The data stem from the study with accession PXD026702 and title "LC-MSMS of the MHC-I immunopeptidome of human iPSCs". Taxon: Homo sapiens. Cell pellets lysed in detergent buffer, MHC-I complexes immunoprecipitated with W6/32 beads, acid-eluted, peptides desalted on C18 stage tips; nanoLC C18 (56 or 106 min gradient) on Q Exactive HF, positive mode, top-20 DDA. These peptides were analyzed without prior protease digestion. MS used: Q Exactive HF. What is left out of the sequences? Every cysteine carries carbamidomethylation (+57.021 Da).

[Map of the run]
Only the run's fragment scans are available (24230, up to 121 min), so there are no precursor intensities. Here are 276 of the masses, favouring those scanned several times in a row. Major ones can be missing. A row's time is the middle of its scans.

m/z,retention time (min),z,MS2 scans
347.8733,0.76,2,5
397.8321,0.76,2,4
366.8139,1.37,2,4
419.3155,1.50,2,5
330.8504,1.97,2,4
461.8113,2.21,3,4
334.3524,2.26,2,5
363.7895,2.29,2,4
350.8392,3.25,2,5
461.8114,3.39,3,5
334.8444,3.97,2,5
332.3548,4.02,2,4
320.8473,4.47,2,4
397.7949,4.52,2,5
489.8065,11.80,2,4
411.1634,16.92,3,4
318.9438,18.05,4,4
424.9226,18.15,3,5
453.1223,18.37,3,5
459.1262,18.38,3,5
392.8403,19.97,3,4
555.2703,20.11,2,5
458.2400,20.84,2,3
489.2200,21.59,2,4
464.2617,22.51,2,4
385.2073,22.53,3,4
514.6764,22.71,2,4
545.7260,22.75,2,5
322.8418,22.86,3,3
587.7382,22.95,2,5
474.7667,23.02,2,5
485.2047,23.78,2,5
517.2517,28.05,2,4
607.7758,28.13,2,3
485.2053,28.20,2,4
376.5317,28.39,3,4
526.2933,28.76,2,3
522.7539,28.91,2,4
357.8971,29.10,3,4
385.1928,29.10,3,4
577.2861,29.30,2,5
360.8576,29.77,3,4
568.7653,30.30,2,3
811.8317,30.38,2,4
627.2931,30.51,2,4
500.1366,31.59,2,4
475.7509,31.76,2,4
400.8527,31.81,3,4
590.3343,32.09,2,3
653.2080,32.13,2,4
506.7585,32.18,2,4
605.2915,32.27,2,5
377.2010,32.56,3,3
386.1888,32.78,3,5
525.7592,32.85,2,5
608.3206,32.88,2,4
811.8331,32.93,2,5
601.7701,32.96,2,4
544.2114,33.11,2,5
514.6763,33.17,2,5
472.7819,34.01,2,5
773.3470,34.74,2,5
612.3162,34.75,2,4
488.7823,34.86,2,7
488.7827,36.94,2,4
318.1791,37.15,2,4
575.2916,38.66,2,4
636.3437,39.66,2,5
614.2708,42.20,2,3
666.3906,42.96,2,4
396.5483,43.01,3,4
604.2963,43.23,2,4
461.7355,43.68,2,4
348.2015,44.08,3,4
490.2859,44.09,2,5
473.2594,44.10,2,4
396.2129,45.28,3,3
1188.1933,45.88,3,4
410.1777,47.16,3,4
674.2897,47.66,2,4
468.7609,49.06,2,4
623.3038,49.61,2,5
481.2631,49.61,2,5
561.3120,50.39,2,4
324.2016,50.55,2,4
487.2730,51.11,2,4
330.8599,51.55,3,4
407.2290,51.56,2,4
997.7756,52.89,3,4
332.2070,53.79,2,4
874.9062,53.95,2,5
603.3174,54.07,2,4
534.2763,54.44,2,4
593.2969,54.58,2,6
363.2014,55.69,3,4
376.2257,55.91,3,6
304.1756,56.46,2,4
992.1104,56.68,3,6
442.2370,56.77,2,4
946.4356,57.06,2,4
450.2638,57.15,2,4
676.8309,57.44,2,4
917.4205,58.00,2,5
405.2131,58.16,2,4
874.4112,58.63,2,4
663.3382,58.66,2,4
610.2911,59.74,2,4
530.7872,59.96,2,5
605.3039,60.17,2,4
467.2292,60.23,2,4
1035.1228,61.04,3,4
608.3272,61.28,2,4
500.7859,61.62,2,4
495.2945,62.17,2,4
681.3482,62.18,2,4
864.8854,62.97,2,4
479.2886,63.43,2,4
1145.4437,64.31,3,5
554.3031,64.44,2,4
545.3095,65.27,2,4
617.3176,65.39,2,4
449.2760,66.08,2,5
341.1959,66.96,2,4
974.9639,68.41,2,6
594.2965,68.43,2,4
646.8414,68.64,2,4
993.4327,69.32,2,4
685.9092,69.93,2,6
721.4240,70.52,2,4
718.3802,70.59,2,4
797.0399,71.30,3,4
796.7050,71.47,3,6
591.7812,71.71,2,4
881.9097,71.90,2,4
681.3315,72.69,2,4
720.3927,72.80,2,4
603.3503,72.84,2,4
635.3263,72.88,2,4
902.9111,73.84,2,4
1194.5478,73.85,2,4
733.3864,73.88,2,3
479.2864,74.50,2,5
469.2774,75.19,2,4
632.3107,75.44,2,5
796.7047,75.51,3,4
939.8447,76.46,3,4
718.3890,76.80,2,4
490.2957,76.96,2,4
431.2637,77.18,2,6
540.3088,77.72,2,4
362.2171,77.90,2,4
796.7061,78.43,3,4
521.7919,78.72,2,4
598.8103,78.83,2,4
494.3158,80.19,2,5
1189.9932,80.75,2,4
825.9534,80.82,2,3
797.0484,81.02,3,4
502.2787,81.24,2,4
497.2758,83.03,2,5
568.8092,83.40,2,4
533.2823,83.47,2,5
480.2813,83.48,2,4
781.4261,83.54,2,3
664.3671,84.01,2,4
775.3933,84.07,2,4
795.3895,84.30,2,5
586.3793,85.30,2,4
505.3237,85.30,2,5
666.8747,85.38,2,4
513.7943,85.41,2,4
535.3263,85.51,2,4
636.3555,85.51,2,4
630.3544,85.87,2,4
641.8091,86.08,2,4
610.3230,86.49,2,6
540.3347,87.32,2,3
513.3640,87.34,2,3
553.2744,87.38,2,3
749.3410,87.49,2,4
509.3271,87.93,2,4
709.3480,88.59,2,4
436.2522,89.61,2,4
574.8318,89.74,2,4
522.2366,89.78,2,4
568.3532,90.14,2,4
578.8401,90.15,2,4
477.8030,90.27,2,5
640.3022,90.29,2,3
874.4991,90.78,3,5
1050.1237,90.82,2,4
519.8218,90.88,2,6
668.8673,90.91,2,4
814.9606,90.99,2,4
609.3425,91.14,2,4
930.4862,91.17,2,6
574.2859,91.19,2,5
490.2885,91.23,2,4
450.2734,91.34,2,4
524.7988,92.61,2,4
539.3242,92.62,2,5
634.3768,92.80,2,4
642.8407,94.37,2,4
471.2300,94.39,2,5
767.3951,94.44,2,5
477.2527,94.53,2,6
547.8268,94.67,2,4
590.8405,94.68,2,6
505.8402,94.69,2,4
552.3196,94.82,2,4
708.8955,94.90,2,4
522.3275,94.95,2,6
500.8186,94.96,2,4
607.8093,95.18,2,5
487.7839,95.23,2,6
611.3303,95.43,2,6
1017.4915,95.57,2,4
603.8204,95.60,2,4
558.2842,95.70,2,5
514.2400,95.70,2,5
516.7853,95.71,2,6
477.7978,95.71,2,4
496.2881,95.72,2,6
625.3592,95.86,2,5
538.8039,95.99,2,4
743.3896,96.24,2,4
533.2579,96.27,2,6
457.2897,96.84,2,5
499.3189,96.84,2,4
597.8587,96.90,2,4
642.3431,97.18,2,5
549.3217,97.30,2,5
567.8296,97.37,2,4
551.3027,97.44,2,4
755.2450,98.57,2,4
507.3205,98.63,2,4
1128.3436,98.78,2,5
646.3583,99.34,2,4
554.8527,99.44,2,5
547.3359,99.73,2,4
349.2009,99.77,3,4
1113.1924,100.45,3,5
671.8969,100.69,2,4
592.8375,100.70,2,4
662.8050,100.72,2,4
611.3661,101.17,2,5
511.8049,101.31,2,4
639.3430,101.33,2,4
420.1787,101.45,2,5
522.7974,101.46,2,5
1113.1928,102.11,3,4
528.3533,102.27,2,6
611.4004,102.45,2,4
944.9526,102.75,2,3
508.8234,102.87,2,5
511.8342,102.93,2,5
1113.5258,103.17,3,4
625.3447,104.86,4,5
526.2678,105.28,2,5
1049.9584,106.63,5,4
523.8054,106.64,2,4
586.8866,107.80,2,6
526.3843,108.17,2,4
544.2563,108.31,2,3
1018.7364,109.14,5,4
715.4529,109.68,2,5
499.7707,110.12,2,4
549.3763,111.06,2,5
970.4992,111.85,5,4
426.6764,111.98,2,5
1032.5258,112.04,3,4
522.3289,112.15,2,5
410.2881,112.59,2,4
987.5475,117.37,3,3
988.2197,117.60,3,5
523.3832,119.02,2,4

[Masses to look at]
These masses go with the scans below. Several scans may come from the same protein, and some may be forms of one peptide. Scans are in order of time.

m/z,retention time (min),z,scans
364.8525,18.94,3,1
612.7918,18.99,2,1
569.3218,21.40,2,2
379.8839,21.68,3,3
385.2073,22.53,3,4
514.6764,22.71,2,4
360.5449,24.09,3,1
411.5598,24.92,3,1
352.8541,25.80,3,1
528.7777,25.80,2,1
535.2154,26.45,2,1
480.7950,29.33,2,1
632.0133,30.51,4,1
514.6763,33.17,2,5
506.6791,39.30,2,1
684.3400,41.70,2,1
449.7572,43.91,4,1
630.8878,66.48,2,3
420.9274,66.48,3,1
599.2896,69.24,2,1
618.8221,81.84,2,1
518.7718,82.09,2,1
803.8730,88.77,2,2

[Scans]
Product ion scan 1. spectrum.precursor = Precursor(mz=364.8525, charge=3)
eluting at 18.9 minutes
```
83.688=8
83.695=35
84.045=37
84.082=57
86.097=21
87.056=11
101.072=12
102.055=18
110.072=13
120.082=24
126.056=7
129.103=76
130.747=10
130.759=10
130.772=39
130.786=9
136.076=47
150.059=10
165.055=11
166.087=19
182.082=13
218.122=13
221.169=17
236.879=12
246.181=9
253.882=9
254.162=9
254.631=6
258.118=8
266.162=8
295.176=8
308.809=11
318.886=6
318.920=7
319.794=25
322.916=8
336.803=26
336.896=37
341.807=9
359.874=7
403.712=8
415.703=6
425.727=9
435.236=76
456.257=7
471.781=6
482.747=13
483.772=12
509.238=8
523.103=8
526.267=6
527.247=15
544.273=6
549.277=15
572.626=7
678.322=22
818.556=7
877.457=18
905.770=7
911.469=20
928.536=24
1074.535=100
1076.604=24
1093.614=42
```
Fragment assignments: y1 at 182.08; y3 at 435.24; y3(2+) at 218.12; y4 at 549.28; y5 at 678.32; y6(2+) at 403.71; y7 at 877.46; y8(2+) at 482.75; b5 at 544.27; b8 at 911.47; b5-H2O at 526.27; b5-NH3 at 527.25; a1 at 101.07; E-H2O immonium at 84.05; K-NH3 immonium at 84.08; N immonium at 87.06; E immonium at 102.06; Y immonium at 136.08
Putative IDs:
- QSAKENPRY (0.99)
Source protein: Partitioning defective 3 homolog (PARD3, Q8TEW0)

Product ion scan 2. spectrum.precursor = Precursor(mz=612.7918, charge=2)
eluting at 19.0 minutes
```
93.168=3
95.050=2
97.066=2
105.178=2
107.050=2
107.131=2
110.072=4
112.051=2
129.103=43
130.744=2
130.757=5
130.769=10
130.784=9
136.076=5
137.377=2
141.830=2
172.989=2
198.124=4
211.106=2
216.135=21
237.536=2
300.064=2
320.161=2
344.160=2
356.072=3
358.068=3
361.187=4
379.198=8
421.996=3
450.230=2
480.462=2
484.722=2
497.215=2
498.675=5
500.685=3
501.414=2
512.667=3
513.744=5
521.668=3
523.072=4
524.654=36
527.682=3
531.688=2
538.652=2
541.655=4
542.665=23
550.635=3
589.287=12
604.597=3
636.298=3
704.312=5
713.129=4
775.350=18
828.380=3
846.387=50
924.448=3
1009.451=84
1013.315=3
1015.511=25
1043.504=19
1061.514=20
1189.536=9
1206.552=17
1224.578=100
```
Fragment assignments: y4 at 589.29; y5 at 704.31; y6 at 775.35; y7 at 846.39; y8 at 1009.45; b2 at 216.14; b3 at 379.20; b6 at 636.30; b9 at 1043.50; y7-H2O at 828.38; b2-H2O at 198.12; b3-H2O at 361.19; b9-NH3(2+) at 513.74; a9 at 1015.51; prec at 1224.58; H immonium at 110.07; Y immonium at 136.08
Putative IDs:
- SKYAADRNHY (0.99)
Source protein: Y-box-binding protein 1 (YBX1, P67809)

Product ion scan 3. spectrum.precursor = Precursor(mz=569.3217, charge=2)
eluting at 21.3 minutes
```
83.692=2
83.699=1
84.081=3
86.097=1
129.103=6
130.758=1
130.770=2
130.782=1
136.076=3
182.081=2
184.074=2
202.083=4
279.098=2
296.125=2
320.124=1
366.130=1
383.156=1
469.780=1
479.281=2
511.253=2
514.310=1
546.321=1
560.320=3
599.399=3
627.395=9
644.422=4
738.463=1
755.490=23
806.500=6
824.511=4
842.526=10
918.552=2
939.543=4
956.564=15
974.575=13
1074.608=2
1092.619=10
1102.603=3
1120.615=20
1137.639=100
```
Fragment assignments: y1 at 182.08; y2 at 296.13; y3 at 383.16; y4 at 511.25; b5 at 514.31; b6 at 627.40; b7 at 755.49; b8 at 842.53; b9 at 956.56; y2-NH3 at 279.10; y3-NH3 at 366.13; b7-NH3 at 738.46; b8-H2O at 824.51; b9-NH3 at 939.54; b9-H2O(2+) at 469.78; a6 at 599.40; prec-H2O(2+) at 560.32; prec at 1137.64; K-NH3 immonium at 84.08; L/I immonium at 86.10; Y immonium at 136.08
Putative IDs:
- RKAASLKSNY (0.98)
Source protein: Large ribosomal subunit protein uL4 (RPL4, P36578)

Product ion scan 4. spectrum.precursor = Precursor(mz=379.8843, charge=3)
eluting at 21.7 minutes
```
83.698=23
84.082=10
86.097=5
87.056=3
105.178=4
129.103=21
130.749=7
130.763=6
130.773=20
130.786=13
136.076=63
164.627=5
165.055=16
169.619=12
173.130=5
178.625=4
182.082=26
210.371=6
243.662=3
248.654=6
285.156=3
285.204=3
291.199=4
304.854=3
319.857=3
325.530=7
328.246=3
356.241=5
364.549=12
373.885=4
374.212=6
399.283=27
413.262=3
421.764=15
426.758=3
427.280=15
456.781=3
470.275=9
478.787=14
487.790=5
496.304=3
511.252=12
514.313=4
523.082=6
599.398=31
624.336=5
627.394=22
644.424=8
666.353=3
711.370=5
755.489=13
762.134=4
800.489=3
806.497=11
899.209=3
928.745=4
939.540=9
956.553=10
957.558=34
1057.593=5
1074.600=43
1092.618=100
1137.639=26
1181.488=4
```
The same neutral mass as scan 3, in a different charge state and at about the same time. Recurring here: that scan's b5, b6, b7, y1 and y4.
Fragment assignments: y1 at 182.08; y4 at 511.25; y5 at 624.34; y6 at 711.37; b2 at 285.20; b3 at 356.24; b3(2+) at 178.63; b4 at 427.28; b5 at 514.31; b6 at 627.39; b7 at 755.49; b8(2+) at 421.76; b9(2+) at 478.79; b3-H2O(2+) at 169.62; b5-H2O at 496.30; b5-H2O(2+) at 248.65; b9-NH3 at 939.54; b9-NH3(2+) at 470.28; a3 at 328.25; a4 at 399.28; a6 at 599.40; prec-H2O(3+) at 373.89; prec-NH3(3+) at 374.21; prec at 1137.64; K-NH3 immonium at 84.08; L/I immonium at 86.10; N immonium at 87.06; Y immonium at 136.08
Putative IDs:
- RKAASLKSNY (0.99)
Source protein: Large ribosomal subunit protein uL4 (RPL4, P36578)

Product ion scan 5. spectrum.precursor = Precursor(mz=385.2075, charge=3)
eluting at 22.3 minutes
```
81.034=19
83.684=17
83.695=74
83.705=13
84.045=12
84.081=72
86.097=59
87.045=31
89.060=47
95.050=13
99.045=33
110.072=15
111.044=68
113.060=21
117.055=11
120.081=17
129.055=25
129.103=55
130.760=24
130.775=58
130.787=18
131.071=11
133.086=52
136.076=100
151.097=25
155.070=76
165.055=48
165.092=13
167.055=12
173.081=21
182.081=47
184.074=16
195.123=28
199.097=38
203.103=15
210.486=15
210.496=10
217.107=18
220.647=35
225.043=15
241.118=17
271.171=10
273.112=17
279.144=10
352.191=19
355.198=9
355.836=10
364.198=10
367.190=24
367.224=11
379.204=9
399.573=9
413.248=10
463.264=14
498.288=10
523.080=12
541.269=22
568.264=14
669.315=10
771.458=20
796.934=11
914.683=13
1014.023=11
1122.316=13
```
Fragment assignments: y1 at 182.08; y4 at 568.26; y5 at 669.32; b2(2+) at 129.10; b3-NH3 at 355.20; b7-H2O(2+) at 413.25; prec-H2O(3+) at 379.20; E-H2O immonium at 84.05; K-NH3 immonium at 84.08; L/I immonium at 86.10; Y immonium at 136.08
Putative IDs:
- KKDITKEEY (0.90)
Source protein: Splicing factor, arginine/serine-rich 19 (SCAF1, Q9H7N4)

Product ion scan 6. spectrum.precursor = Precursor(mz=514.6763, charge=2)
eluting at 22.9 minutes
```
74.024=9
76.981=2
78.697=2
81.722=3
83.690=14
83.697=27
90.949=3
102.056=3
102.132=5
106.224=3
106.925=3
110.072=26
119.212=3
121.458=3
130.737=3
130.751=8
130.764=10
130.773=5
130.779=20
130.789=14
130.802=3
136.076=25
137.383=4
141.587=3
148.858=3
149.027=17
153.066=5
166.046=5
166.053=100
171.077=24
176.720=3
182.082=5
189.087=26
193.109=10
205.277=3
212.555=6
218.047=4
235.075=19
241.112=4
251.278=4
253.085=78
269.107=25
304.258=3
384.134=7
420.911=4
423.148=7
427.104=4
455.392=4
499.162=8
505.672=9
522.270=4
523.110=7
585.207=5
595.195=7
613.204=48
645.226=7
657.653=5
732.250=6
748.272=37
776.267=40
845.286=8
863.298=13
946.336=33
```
Fragment assignments: y1 at 166.05; y2 at 253.09; y6 at 645.23; b2 at 269.11; b3 at 384.13; b4 at 499.16; b6 at 613.20; b7 at 776.27; b8 at 863.30; y1-CH4SO at 102.06; y2-CH4SO at 189.09; y2-H2O at 235.08; b6-H2O at 595.20; b8-H2O at 845.29; b8-H2O(2+) at 423.15; a2 at 241.11; a6 at 585.21; a7 at 748.27; prec-H2O(2+) at 505.67; H immonium at 110.07; Y immonium at 136.08
Putative IDs:
- HMDDGGYSM(ox) (0.99)
Source protein: RNA-binding motif protein, X chromosome (RBMX, P38159) (or a close relative)

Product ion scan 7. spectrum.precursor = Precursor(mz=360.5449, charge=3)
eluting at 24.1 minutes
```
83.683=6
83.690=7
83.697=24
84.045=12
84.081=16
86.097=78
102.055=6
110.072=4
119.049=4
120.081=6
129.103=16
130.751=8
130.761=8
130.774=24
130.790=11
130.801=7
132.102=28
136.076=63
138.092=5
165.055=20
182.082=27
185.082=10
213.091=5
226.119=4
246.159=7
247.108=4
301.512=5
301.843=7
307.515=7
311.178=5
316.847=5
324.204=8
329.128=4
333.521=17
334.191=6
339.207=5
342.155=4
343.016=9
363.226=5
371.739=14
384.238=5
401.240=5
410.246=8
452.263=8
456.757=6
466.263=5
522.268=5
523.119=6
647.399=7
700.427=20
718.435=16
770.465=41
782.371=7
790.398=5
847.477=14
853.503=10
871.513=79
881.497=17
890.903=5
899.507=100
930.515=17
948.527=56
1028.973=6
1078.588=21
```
Fragment assignments: y1 at 132.10; b5 at 647.40; b5(2+) at 324.20; b6 at 718.44; b7 at 847.48; b8 at 948.53; b6-H2O at 700.43; b8-H2O at 930.52; E-H2O immonium at 84.05; K-NH3 immonium at 84.08; L/I immonium at 86.10; E immonium at 102.06; Y immonium at 136.08
Putative IDs:
- RKYAKAETL (0.95)
Source protein: Nucleoporin SEH1 (SEH1L, Q96EE3)

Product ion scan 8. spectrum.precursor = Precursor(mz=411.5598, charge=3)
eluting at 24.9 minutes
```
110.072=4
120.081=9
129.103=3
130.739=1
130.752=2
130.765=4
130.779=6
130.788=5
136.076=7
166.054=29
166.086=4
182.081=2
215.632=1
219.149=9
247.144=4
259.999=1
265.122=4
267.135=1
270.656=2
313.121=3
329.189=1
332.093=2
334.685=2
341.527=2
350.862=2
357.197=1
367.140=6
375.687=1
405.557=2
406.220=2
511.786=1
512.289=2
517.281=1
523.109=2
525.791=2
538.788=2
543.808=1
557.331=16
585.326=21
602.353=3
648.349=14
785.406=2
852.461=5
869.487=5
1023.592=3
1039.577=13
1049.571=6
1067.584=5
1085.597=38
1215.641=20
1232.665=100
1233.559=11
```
Fragment assignments: y1 at 166.09; y2 at 267.14; y5 at 648.35; y6 at 785.41; y8(2+) at 538.79; b4 at 585.33; b5(2+) at 357.20; b6 at 869.49; b8 at 1067.58; b3-H2O(2+) at 215.63; b6-NH3 at 852.46; b8-H2O at 1049.57; a4 at 557.33; prec-H2O(3+) at 405.56; prec at 1232.67; H immonium at 110.07; F immonium at 120.08; Y immonium at 136.08
Putative IDs:
- RKYHQRPTF (0.99)
Source protein: Filamin-B (FLNB, O75369)

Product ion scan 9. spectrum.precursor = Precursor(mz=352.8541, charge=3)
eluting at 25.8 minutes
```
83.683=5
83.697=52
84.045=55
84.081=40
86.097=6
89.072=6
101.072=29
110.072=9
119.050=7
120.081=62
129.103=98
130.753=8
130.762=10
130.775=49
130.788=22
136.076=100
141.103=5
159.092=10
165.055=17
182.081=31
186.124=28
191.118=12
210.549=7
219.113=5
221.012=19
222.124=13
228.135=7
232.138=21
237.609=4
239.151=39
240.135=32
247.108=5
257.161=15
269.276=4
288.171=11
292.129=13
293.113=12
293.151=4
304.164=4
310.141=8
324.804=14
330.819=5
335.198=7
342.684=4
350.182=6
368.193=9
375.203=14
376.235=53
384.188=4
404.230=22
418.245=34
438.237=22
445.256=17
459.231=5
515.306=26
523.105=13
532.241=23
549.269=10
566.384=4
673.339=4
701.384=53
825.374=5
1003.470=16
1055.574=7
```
Fragment assignments: y1 at 182.08; y2 at 310.14; y3 at 438.24; b2 at 186.12; b3 at 257.16; b4 at 404.23; y2-H2O at 292.13; y2-NH3 at 293.11; y4-NH3 at 549.27; b3-H2O at 239.15; b3-NH3 at 240.14; a4 at 376.24; Q-NH3 immonium at 84.05; K-NH3 immonium at 84.08; Q immonium at 101.07; F immonium at 120.08; Y immonium at 136.08
Putative IDs:
- GKAFSQKQY (0.99)
Source protein: Zinc finger protein OZF (ZNF146, Q15072)

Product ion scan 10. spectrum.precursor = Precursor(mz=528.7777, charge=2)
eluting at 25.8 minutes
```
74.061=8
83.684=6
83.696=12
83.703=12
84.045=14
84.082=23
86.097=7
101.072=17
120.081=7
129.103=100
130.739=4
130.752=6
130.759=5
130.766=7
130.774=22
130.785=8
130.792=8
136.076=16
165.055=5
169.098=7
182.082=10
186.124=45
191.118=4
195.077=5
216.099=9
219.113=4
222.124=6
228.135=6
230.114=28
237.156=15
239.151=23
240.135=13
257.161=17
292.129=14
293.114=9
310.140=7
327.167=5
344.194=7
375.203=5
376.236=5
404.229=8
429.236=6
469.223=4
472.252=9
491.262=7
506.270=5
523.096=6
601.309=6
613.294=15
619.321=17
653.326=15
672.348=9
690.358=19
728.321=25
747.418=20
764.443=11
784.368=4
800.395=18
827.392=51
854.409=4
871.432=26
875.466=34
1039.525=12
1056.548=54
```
Same neutral mass as scan 9, at another charge and at about the same time. The peaks in common include that scan's b2, b3, b4, y1 and y2.
Fragment assignments: y1 at 182.08; y2 at 310.14; y5 at 653.33; y5(2+) at 327.17; y6 at 800.40; y7 at 871.43; b2 at 186.12; b3 at 257.16; b4 at 404.23; b5 at 491.26; b6 at 619.32; b7 at 747.42; y2-H2O at 292.13; y2-NH3 at 293.11; y7-NH3 at 854.41; b2-NH3 at 169.10; b3-H2O at 239.15; b3-NH3 at 240.14; b6-H2O at 601.31; b8-H2O(2+) at 429.24; a4 at 376.24; prec at 1056.55; internal-SQK at 344.19; internal-SQKQ at 472.25; Q-NH3 immonium at 84.05; K-NH3 immonium at 84.08; Q immonium at 101.07; F immonium at 120.08; Y immonium at 136.08
Putative IDs:
- GKAFSQKQY (0.99)
Source protein: Zinc finger protein OZF (ZNF146, Q15072)

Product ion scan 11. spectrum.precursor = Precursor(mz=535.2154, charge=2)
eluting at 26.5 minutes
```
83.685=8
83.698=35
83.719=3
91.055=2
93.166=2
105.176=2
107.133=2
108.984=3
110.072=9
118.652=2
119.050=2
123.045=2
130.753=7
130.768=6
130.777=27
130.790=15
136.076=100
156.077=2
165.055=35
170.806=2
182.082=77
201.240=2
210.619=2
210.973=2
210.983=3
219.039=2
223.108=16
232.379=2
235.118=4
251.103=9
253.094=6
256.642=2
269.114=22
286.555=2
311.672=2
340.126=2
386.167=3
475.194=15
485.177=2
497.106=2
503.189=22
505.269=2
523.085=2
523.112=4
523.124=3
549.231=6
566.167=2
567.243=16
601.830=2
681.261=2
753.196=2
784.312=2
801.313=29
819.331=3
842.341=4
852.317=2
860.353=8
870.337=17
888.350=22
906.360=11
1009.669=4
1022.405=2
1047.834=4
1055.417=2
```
Fragment assignments: y1 at 182.08; y2 at 269.11; y6 at 567.24; y8 at 819.33; y9 at 906.36; b2 at 251.10; b4 at 503.19; b8 at 801.31; b9 at 888.35; y6-H2O at 549.23; b4-H2O at 485.18; b9-H2O at 870.34; a2 at 223.11; a4 at 475.19; a9 at 860.35; internal-HP at 235.12; internal-DH at 253.09; internal-SDH at 340.13; internal-PSGGS at 386.17; H immonium at 110.07; Y immonium at 136.08
Putative IDs:
- YSDHPSGGSY (0.99)
Source protein: RNA-binding motif protein, X chromosome (RBMX, P38159) (or a close relative)

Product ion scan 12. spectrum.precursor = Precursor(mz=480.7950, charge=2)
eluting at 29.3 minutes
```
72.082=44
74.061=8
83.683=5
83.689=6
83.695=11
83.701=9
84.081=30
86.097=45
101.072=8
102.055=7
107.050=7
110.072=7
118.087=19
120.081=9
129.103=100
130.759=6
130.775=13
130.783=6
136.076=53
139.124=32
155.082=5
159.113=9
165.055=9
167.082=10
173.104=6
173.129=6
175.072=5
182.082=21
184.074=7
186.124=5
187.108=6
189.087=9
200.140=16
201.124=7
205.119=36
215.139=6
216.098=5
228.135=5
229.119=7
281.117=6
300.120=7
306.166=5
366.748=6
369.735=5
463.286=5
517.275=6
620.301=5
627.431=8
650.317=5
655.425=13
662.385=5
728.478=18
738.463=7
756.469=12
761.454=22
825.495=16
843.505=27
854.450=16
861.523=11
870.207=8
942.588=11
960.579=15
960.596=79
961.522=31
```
Fragment assignments: y1 at 118.09; y2 at 205.12; y3 at 306.17; y6 at 662.39; y7 at 761.45; b2 at 200.14; b6 at 655.43; b7 at 756.47; b8 at 843.51; y2-H2O at 187.11; b7-H2O at 738.46; b7-H2O(2+) at 369.74; b8-H2O at 825.50; a6 at 627.43; a7 at 728.48; prec at 960.58; V immonium at 72.08; T immonium at 74.06; K-NH3 immonium at 84.08
Putative IDs:
- AKVRTVTSV (0.99)
Source protein: Ras-like protein family member 11B (RASL11B, Q9BPW5)

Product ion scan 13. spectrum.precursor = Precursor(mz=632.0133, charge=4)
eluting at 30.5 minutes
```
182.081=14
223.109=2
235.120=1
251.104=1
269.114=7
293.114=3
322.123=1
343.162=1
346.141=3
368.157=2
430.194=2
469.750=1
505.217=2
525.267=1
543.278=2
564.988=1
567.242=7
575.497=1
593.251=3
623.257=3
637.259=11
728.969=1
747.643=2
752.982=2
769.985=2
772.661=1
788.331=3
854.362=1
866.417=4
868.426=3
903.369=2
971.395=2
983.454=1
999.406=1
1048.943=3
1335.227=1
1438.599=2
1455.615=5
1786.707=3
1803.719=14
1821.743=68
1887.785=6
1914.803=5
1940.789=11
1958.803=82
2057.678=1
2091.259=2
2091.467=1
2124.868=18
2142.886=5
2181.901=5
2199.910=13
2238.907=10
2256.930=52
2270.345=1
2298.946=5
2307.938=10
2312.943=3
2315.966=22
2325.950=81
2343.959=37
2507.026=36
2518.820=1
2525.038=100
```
Compared with scan 11, this peptide measures about 1455.61 Da heavier. Shared peaks include that scan's b2, y1, y2 and y6. Shifted by that mass: that scan's b4 to 1958.80 (b16 here), b8 to 2256.93 (b20 here), b9 to 2343.96 (b21 here).
Fragment assignments: y1 at 182.08; y2 at 269.11; y6 at 567.24; b2 at 251.10; b5 at 637.26; b10(2+) at 593.25; b15 at 1821.74; b16 at 1958.80; b18 at 2142.89; b19 at 2199.91; b20 at 2256.93; b20(3+) at 752.98; b21 at 2343.96; b12-H2O at 1438.60; b15-H2O at 1803.72; b16-H2O at 1940.79; b16-NH3(2+) at 971.40; b18-H2O at 2124.87; b19-H2O at 2181.90; b20-H2O at 2238.91; b21-H2O at 2325.95; a2 at 223.11; a21 at 2315.97; prec at 2525.04; internal-HP at 235.12
Putative IDs:
- YSDRDGYGRDRDYSDHPSGGSY (0.90)
Source protein: RNA-binding motif protein, X chromosome (RBMX, P38159)

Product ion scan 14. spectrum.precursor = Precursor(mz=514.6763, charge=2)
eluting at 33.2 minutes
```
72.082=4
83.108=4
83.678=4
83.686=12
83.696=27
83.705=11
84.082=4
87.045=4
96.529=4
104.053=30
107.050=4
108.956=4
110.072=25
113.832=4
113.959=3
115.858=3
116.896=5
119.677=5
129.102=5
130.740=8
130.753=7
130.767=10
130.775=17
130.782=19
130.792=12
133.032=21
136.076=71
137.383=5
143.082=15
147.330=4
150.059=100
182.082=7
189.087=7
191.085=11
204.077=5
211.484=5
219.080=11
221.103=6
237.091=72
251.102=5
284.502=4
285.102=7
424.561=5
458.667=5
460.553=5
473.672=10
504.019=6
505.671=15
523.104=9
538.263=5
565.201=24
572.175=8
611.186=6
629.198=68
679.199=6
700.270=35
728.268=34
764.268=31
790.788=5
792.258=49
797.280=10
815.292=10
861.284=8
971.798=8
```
Fragment assignments: y1 at 150.06; y2 at 237.09; b2 at 285.10; b5 at 572.18; b6 at 629.20; b7 at 792.26; y2-H2O at 219.08; b2-CH4SO at 221.10; b6-CH4SO at 565.20; b6-H2O at 611.19; b7-CH4SO at 728.27; b8-CH4SO at 815.29; b8-H2O at 861.28; a7 at 764.27; prec-H2O(2+) at 505.67; internal-YS at 251.10; M immonium at 104.05; H immonium at 110.07; Y immonium at 136.08
Putative IDs:
- HM(ox)DDGGYSM (0.99)
Source protein: RNA-binding motif protein, X chromosome (RBMX, P38159) (or a close relative)

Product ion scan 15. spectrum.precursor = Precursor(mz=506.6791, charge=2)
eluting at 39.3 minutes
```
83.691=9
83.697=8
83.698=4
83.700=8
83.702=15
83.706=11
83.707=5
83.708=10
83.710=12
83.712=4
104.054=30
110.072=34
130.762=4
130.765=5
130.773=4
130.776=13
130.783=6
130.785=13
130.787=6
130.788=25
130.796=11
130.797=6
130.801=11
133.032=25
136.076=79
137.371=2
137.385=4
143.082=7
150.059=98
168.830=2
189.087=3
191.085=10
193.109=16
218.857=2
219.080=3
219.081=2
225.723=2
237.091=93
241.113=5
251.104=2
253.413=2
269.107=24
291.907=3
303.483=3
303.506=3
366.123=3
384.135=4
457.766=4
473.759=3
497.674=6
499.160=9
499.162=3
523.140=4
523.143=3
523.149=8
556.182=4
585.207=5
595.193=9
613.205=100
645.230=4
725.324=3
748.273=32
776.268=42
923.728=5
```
Compared with scan 6, the neutral mass is about 15.99 Da lighter. Shared peaks include that scan's b2, b3, b4, b6 and b7. Shifted by that mass: that scan's y1 to 150.06, y2 to 237.09.
Fragment assignments: y1 at 150.06; y2 at 237.09; b2 at 269.11; b3 at 384.14; b4 at 499.16; b5 at 556.18; b6 at 613.21; b7 at 776.27; y2-H2O at 219.08; b3-H2O at 366.12; b6-H2O at 595.19; a2 at 241.11; a6 at 585.21; a7 at 748.27; prec-H2O(2+) at 497.67; internal-YS at 251.10; M immonium at 104.05; H immonium at 110.07; Y immonium at 136.08
Putative IDs:
- HMDDGGYSM (0.99)
Source protein: RNA-binding motif protein, X chromosome (RBMX, P38159) (or a close relative)

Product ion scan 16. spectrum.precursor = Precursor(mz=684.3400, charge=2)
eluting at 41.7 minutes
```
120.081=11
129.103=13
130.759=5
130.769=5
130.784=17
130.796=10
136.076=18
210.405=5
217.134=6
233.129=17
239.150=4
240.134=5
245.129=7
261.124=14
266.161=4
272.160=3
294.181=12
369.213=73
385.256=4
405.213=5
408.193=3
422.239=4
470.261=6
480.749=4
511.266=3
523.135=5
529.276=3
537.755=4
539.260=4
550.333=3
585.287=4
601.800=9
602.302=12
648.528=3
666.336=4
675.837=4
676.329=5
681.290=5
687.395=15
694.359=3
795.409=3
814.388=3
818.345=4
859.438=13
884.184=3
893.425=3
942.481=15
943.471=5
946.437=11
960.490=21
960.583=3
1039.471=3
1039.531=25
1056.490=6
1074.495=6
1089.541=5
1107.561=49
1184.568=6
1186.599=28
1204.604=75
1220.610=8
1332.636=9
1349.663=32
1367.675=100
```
Fragment assignments: y2 at 294.18; y3 at 422.24; y4 at 550.33; y5 at 687.40; y7 at 859.44; y8 at 960.49; y8(2+) at 480.75; y9 at 1107.56; y10 at 1204.60; b2 at 261.12; b3 at 408.19; b6 at 681.29; b7 at 818.35; b8 at 946.44; b9 at 1074.50; b9(2+) at 537.76; b10(2+) at 601.80; y3-NH3 at 405.21; y8-H2O at 942.48; y8-NH3 at 943.47; y9-H2O at 1089.54; y10-H2O at 1186.60; b9-H2O at 1056.49; a2 at 233.13; prec-NH3(2+) at 675.84; prec at 1367.68; internal-PF-CO at 217.13; internal-PF at 245.13; internal-HK at 266.16; internal-KQK at 385.26; F immonium at 120.08; Y immonium at 136.08; b10(2+) iso1 at 602.30
Putative IDs:
- YPFTGDHKQKF (0.99)
Source protein: ATP-citrate synthase (ACLY, P53396)

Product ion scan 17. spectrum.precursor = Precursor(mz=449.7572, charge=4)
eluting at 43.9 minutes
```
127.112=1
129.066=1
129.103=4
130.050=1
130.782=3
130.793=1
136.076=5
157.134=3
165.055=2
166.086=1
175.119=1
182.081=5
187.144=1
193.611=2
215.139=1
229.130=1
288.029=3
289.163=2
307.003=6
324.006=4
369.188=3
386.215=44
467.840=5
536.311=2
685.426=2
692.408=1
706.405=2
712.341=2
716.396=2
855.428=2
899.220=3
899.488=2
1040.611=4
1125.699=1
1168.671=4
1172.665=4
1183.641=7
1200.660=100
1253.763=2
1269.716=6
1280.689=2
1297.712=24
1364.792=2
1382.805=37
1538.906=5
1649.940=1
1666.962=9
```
Fragment assignments: y1 at 175.12; y3 at 289.16; y4 at 386.22; y4(2+) at 193.61; y13 at 1538.91; y14 at 1666.96; b1 at 130.05; b9 at 1200.66; b10 at 1297.71; y4-NH3 at 369.19; y14-NH3 at 1649.94; b9-NH3 at 1183.64; b10-NH3 at 1280.69; a9 at 1172.67; a10 at 1269.72
Putative IDs:
- (ac)-SQFKRQRINPLPGGR (0.99)
Source protein: Cell cycle and apoptosis regulator protein 2 (CCAR2, Q8N163)

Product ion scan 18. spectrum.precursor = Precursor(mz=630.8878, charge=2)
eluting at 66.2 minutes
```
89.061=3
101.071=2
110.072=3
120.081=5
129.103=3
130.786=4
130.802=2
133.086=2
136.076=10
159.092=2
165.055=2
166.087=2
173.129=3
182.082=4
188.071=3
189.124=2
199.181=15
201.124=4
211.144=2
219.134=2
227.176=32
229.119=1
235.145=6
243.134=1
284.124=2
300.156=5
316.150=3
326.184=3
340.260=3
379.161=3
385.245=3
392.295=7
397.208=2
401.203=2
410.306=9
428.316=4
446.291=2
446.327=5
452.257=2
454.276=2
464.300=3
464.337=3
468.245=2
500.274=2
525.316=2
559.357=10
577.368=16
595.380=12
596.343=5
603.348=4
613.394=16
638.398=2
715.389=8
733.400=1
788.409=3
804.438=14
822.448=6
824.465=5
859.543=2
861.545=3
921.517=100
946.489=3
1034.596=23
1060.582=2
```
Fragment assignments: y2 at 189.12; y3 at 326.18; y4 at 454.28; y5 at 525.32; y6 at 638.40; y8 at 824.47; y9 at 921.52; y10 at 1034.60; b2 at 227.18; b3 at 340.26; y9-H2O(2+) at 452.26; a2 at 199.18; internal-LP at 211.14; internal-EL at 243.13; internal-PGE at 284.12; internal-GEL at 300.16; internal-LPGE at 397.21; internal-PGELA at 468.25; internal-PGELAK at 596.34; H immonium at 110.07
Putative IDs:
- LLLPGELAKHAV (0.99)
Source protein: Histone H2B type 1-C/E/F/G/I (H2BC4, P62807) (or a close relative)

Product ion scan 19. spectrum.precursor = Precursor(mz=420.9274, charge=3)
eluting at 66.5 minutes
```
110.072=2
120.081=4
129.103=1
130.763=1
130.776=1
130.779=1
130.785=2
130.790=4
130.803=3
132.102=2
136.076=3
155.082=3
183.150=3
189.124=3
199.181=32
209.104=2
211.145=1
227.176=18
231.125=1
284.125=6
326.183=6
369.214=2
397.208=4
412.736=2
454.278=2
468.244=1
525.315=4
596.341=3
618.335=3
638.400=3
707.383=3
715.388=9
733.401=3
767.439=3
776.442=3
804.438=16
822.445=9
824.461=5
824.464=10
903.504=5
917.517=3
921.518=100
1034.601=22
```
Same neutral mass as scan 18, in a different charge state and at about the same time. The peaks in common include that scan's y2, y3, y4, y5, y6, y8, y9 and y10.
Fragment assignments: y2 at 189.12; y3 at 326.18; y4 at 454.28; y5 at 525.32; y6 at 638.40; y7 at 767.44; y8 at 824.46; y8(2+) at 412.74; y9 at 921.52; y10 at 1034.60; b2 at 227.18; y9-H2O at 903.50; a2 at 199.18; internal-PG at 155.08; internal-LP-CO at 183.15; internal-HA at 209.10; internal-LP at 211.15; internal-PGE at 284.13; internal-LPGE at 397.21; internal-PGELA at 468.24; internal-PGELAK at 596.34; H immonium at 110.07
Putative IDs:
- LLLPGELAKHAV (0.99)
Source protein: Histone H2B type 1-C/E/F/G/I (H2BC4, P62807) (or a close relative)

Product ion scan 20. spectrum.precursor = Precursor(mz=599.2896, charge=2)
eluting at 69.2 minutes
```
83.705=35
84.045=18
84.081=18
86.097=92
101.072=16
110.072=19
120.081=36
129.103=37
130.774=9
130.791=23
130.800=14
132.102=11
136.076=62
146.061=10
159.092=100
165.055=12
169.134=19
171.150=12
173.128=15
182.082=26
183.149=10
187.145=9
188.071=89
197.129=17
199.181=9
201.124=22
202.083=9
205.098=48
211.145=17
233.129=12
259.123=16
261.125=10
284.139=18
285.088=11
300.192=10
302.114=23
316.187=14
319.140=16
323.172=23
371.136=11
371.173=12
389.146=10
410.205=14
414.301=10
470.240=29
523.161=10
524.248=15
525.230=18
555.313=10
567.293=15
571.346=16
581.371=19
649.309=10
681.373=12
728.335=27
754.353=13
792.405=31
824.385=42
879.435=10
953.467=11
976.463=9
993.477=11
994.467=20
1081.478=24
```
Fragment assignments: y1 at 205.10; y2 at 319.14; y6 at 728.34; b2 at 197.13; b4 at 470.24; b5 at 567.29; b7 at 792.41; b8 at 879.44; b9 at 993.48; y2-NH3 at 302.11; y3-NH3 at 389.15; y9-NH3 at 1081.48; a2 at 169.13; internal-PPQ at 323.17; internal-PWS at 371.17; internal-SPPQ at 410.21; internal-PPQSN at 524.25; Q-NH3 immonium at 84.05; Q immonium at 101.07; W immonium at 159.09
Putative IDs:
- VPWSPPQSNW (0.99)
Source protein: ATP-dependent RNA helicase A (DHX9, Q08211)

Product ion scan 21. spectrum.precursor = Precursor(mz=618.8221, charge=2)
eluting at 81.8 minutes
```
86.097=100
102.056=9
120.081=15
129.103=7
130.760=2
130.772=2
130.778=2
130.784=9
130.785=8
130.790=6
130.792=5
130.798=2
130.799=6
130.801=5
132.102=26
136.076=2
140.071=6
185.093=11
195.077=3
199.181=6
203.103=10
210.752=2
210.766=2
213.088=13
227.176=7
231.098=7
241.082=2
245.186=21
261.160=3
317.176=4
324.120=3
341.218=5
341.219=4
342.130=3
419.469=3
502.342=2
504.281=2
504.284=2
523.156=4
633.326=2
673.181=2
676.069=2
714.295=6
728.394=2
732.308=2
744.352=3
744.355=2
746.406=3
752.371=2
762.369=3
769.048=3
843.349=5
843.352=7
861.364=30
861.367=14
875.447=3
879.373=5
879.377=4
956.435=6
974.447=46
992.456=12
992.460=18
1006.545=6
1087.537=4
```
Fragment assignments: y1 at 132.10; y2 at 245.19; y8 at 1006.55; b2 at 231.10; b6 at 732.31; b7 at 879.37; b8 at 992.46; y2-H2O at 227.18; b2-H2O at 213.09; b3-H2O at 342.13; b6-H2O at 714.30; b7-H2O at 861.36; b8-H2O at 974.45; b9-H2O at 1087.54; a1 at 102.06; a2 at 203.10; internal-FL at 261.16; internal-KFLL at 502.34; internal-DKFL at 504.28; L/I immonium at 86.10; F immonium at 120.08
Putative IDs:
- ETEEDKFLLL (0.99)
Source protein: Probable ATP-dependent RNA helicase DDX56 (DDX56, Q9NY93)

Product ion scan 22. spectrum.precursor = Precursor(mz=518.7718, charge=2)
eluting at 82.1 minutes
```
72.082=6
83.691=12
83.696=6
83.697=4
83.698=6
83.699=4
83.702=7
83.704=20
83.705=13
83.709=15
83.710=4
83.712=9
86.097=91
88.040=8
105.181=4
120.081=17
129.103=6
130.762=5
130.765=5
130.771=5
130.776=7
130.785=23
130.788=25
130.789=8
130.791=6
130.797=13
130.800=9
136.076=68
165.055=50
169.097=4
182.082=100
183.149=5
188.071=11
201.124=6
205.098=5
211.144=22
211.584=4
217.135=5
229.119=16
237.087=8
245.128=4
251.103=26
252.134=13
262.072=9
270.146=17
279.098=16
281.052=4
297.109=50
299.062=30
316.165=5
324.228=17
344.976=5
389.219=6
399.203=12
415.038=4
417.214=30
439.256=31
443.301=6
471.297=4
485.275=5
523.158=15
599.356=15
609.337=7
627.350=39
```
Fragment assignments: y1 at 182.08; y2 at 297.11; b2 at 245.13; b3 at 316.17; b4 at 417.21; b6 at 627.35; y2-H2O at 279.10; b4-H2O at 399.20; b6-H2O at 609.34; a2 at 217.14; a4 at 389.22; a6 at 599.36; internal-PA at 169.10; internal-PL-CO at 183.15; internal-LD-CO at 201.12; internal-PL at 211.14; internal-LD at 229.12; internal-PAT-H2O at 252.13; internal-PAT at 270.15; internal-PLL at 324.23; internal-PLLD at 439.26; L/I immonium at 86.10; D immonium at 88.04; F immonium at 120.08; Y immonium at 136.08
Putative IDs:
- FPATPLLDY (0.99)
Source protein: ATP-citrate synthase (ACLY, P53396)

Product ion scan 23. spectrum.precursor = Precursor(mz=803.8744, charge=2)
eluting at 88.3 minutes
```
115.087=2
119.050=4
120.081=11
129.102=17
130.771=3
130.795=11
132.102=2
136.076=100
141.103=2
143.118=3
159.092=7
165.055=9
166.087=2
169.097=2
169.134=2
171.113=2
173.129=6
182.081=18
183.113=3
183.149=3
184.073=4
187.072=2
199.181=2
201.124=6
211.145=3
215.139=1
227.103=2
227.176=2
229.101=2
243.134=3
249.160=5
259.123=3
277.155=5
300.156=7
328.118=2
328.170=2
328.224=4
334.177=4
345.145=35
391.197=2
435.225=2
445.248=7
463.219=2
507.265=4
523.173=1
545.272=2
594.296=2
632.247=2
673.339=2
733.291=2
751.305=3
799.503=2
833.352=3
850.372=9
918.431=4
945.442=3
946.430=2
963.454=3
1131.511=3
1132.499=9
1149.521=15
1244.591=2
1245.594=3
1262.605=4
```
Fragment assignments: y1 at 182.08; y2 at 345.15; b2 at 201.12; b7 at 850.37; b8 at 963.45; b10 at 1149.52; b11 at 1262.61; b2-H2O at 183.11; b7-NH3 at 833.35; b8-H2O at 945.44; b8-NH3 at 946.43; b10-H2O at 1131.51; b10-NH3 at 1132.50; b11-H2O at 1244.59; a2 at 173.13; internal-GL-CO at 143.12; internal-GL at 171.11; internal-EG at 187.07; internal-IE-CO at 215.14; internal-IE at 243.13; internal-YI-CO at 249.16; internal-YI at 277.16; internal-IEG at 300.16; internal-GLY at 334.18; internal-NYI at 391.20; internal-YIEG at 463.22; Y immonium at 136.08; W immonium at 159.09; b11-H2O iso1 at 1245.59
Putative IDs:
- VTEGWNYIEGLYY (0.99)
Source protein: Potassium channel subfamily K member 5 (KCNK5, O95279)

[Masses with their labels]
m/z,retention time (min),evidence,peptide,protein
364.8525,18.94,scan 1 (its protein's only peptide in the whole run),QSAKENPRY,PARD3 (rests on one peptide)
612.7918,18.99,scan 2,SKYAADRNHY,YBX1
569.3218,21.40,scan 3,RKAASLKSNY,RPL4
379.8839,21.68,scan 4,RKAASLKSNY,RPL4
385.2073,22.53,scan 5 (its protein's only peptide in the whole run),KKDITKEEY,SCAF1 (rests on one peptide)
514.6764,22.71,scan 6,HMDDGGYSM(ox),RBMX (or a close relative)
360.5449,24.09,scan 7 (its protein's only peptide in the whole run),RKYAKAETL,SEH1L (rests on one peptide)
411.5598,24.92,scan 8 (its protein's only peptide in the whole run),RKYHQRPTF,FLNB (rests on one peptide)
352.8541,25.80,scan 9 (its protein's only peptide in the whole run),GKAFSQKQY,ZNF146 (rests on one peptide)
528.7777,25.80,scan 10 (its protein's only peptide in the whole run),GKAFSQKQY,ZNF146 (rests on one peptide)
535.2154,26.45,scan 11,YSDHPSGGSY,RBMX (or a close relative)
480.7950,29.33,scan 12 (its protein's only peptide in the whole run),AKVRTVTSV,RASL11B (rests on one peptide)
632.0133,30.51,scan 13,YSDRDGYGRDRDYSDHPSGGSY,RBMX
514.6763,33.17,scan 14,HM(ox)DDGGYSM,RBMX (or a close relative)
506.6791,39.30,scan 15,HMDDGGYSM,RBMX (or a close relative)
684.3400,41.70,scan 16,YPFTGDHKQKF,ACLY
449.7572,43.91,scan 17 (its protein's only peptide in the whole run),(ac)-SQFKRQRINPLPGGR,CCAR2 (rests on one peptide)
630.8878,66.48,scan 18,LLLPGELAKHAV,H2BC4 (or a close relative)
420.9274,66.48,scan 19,LLLPGELAKHAV,H2BC4 (or a close relative)
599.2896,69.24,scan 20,VPWSPPQSNW,DHX9
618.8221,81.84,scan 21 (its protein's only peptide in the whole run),ETEEDKFLLL,DDX56 (rests on one peptide)
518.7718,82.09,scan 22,FPATPLLDY,ACLY
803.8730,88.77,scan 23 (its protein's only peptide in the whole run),VTEGWNYIEGLYY,KCNK5 (rests on one peptide)

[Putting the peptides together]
- Scans 6, 11, 13, 14 and 15: 3 peptides of RNA-binding motif protein, X chromosome (RBMX, P38159). These scans cover residues 128-136 and 260-281 of its 391 residues. 2 of the peptides could also come from a close relative.
- Scans 16 and 22: 2 peptides of ATP-citrate synthase (ACLY, P53396). These scans cover residues 531-541 and 998-1006 of its 1101 residues.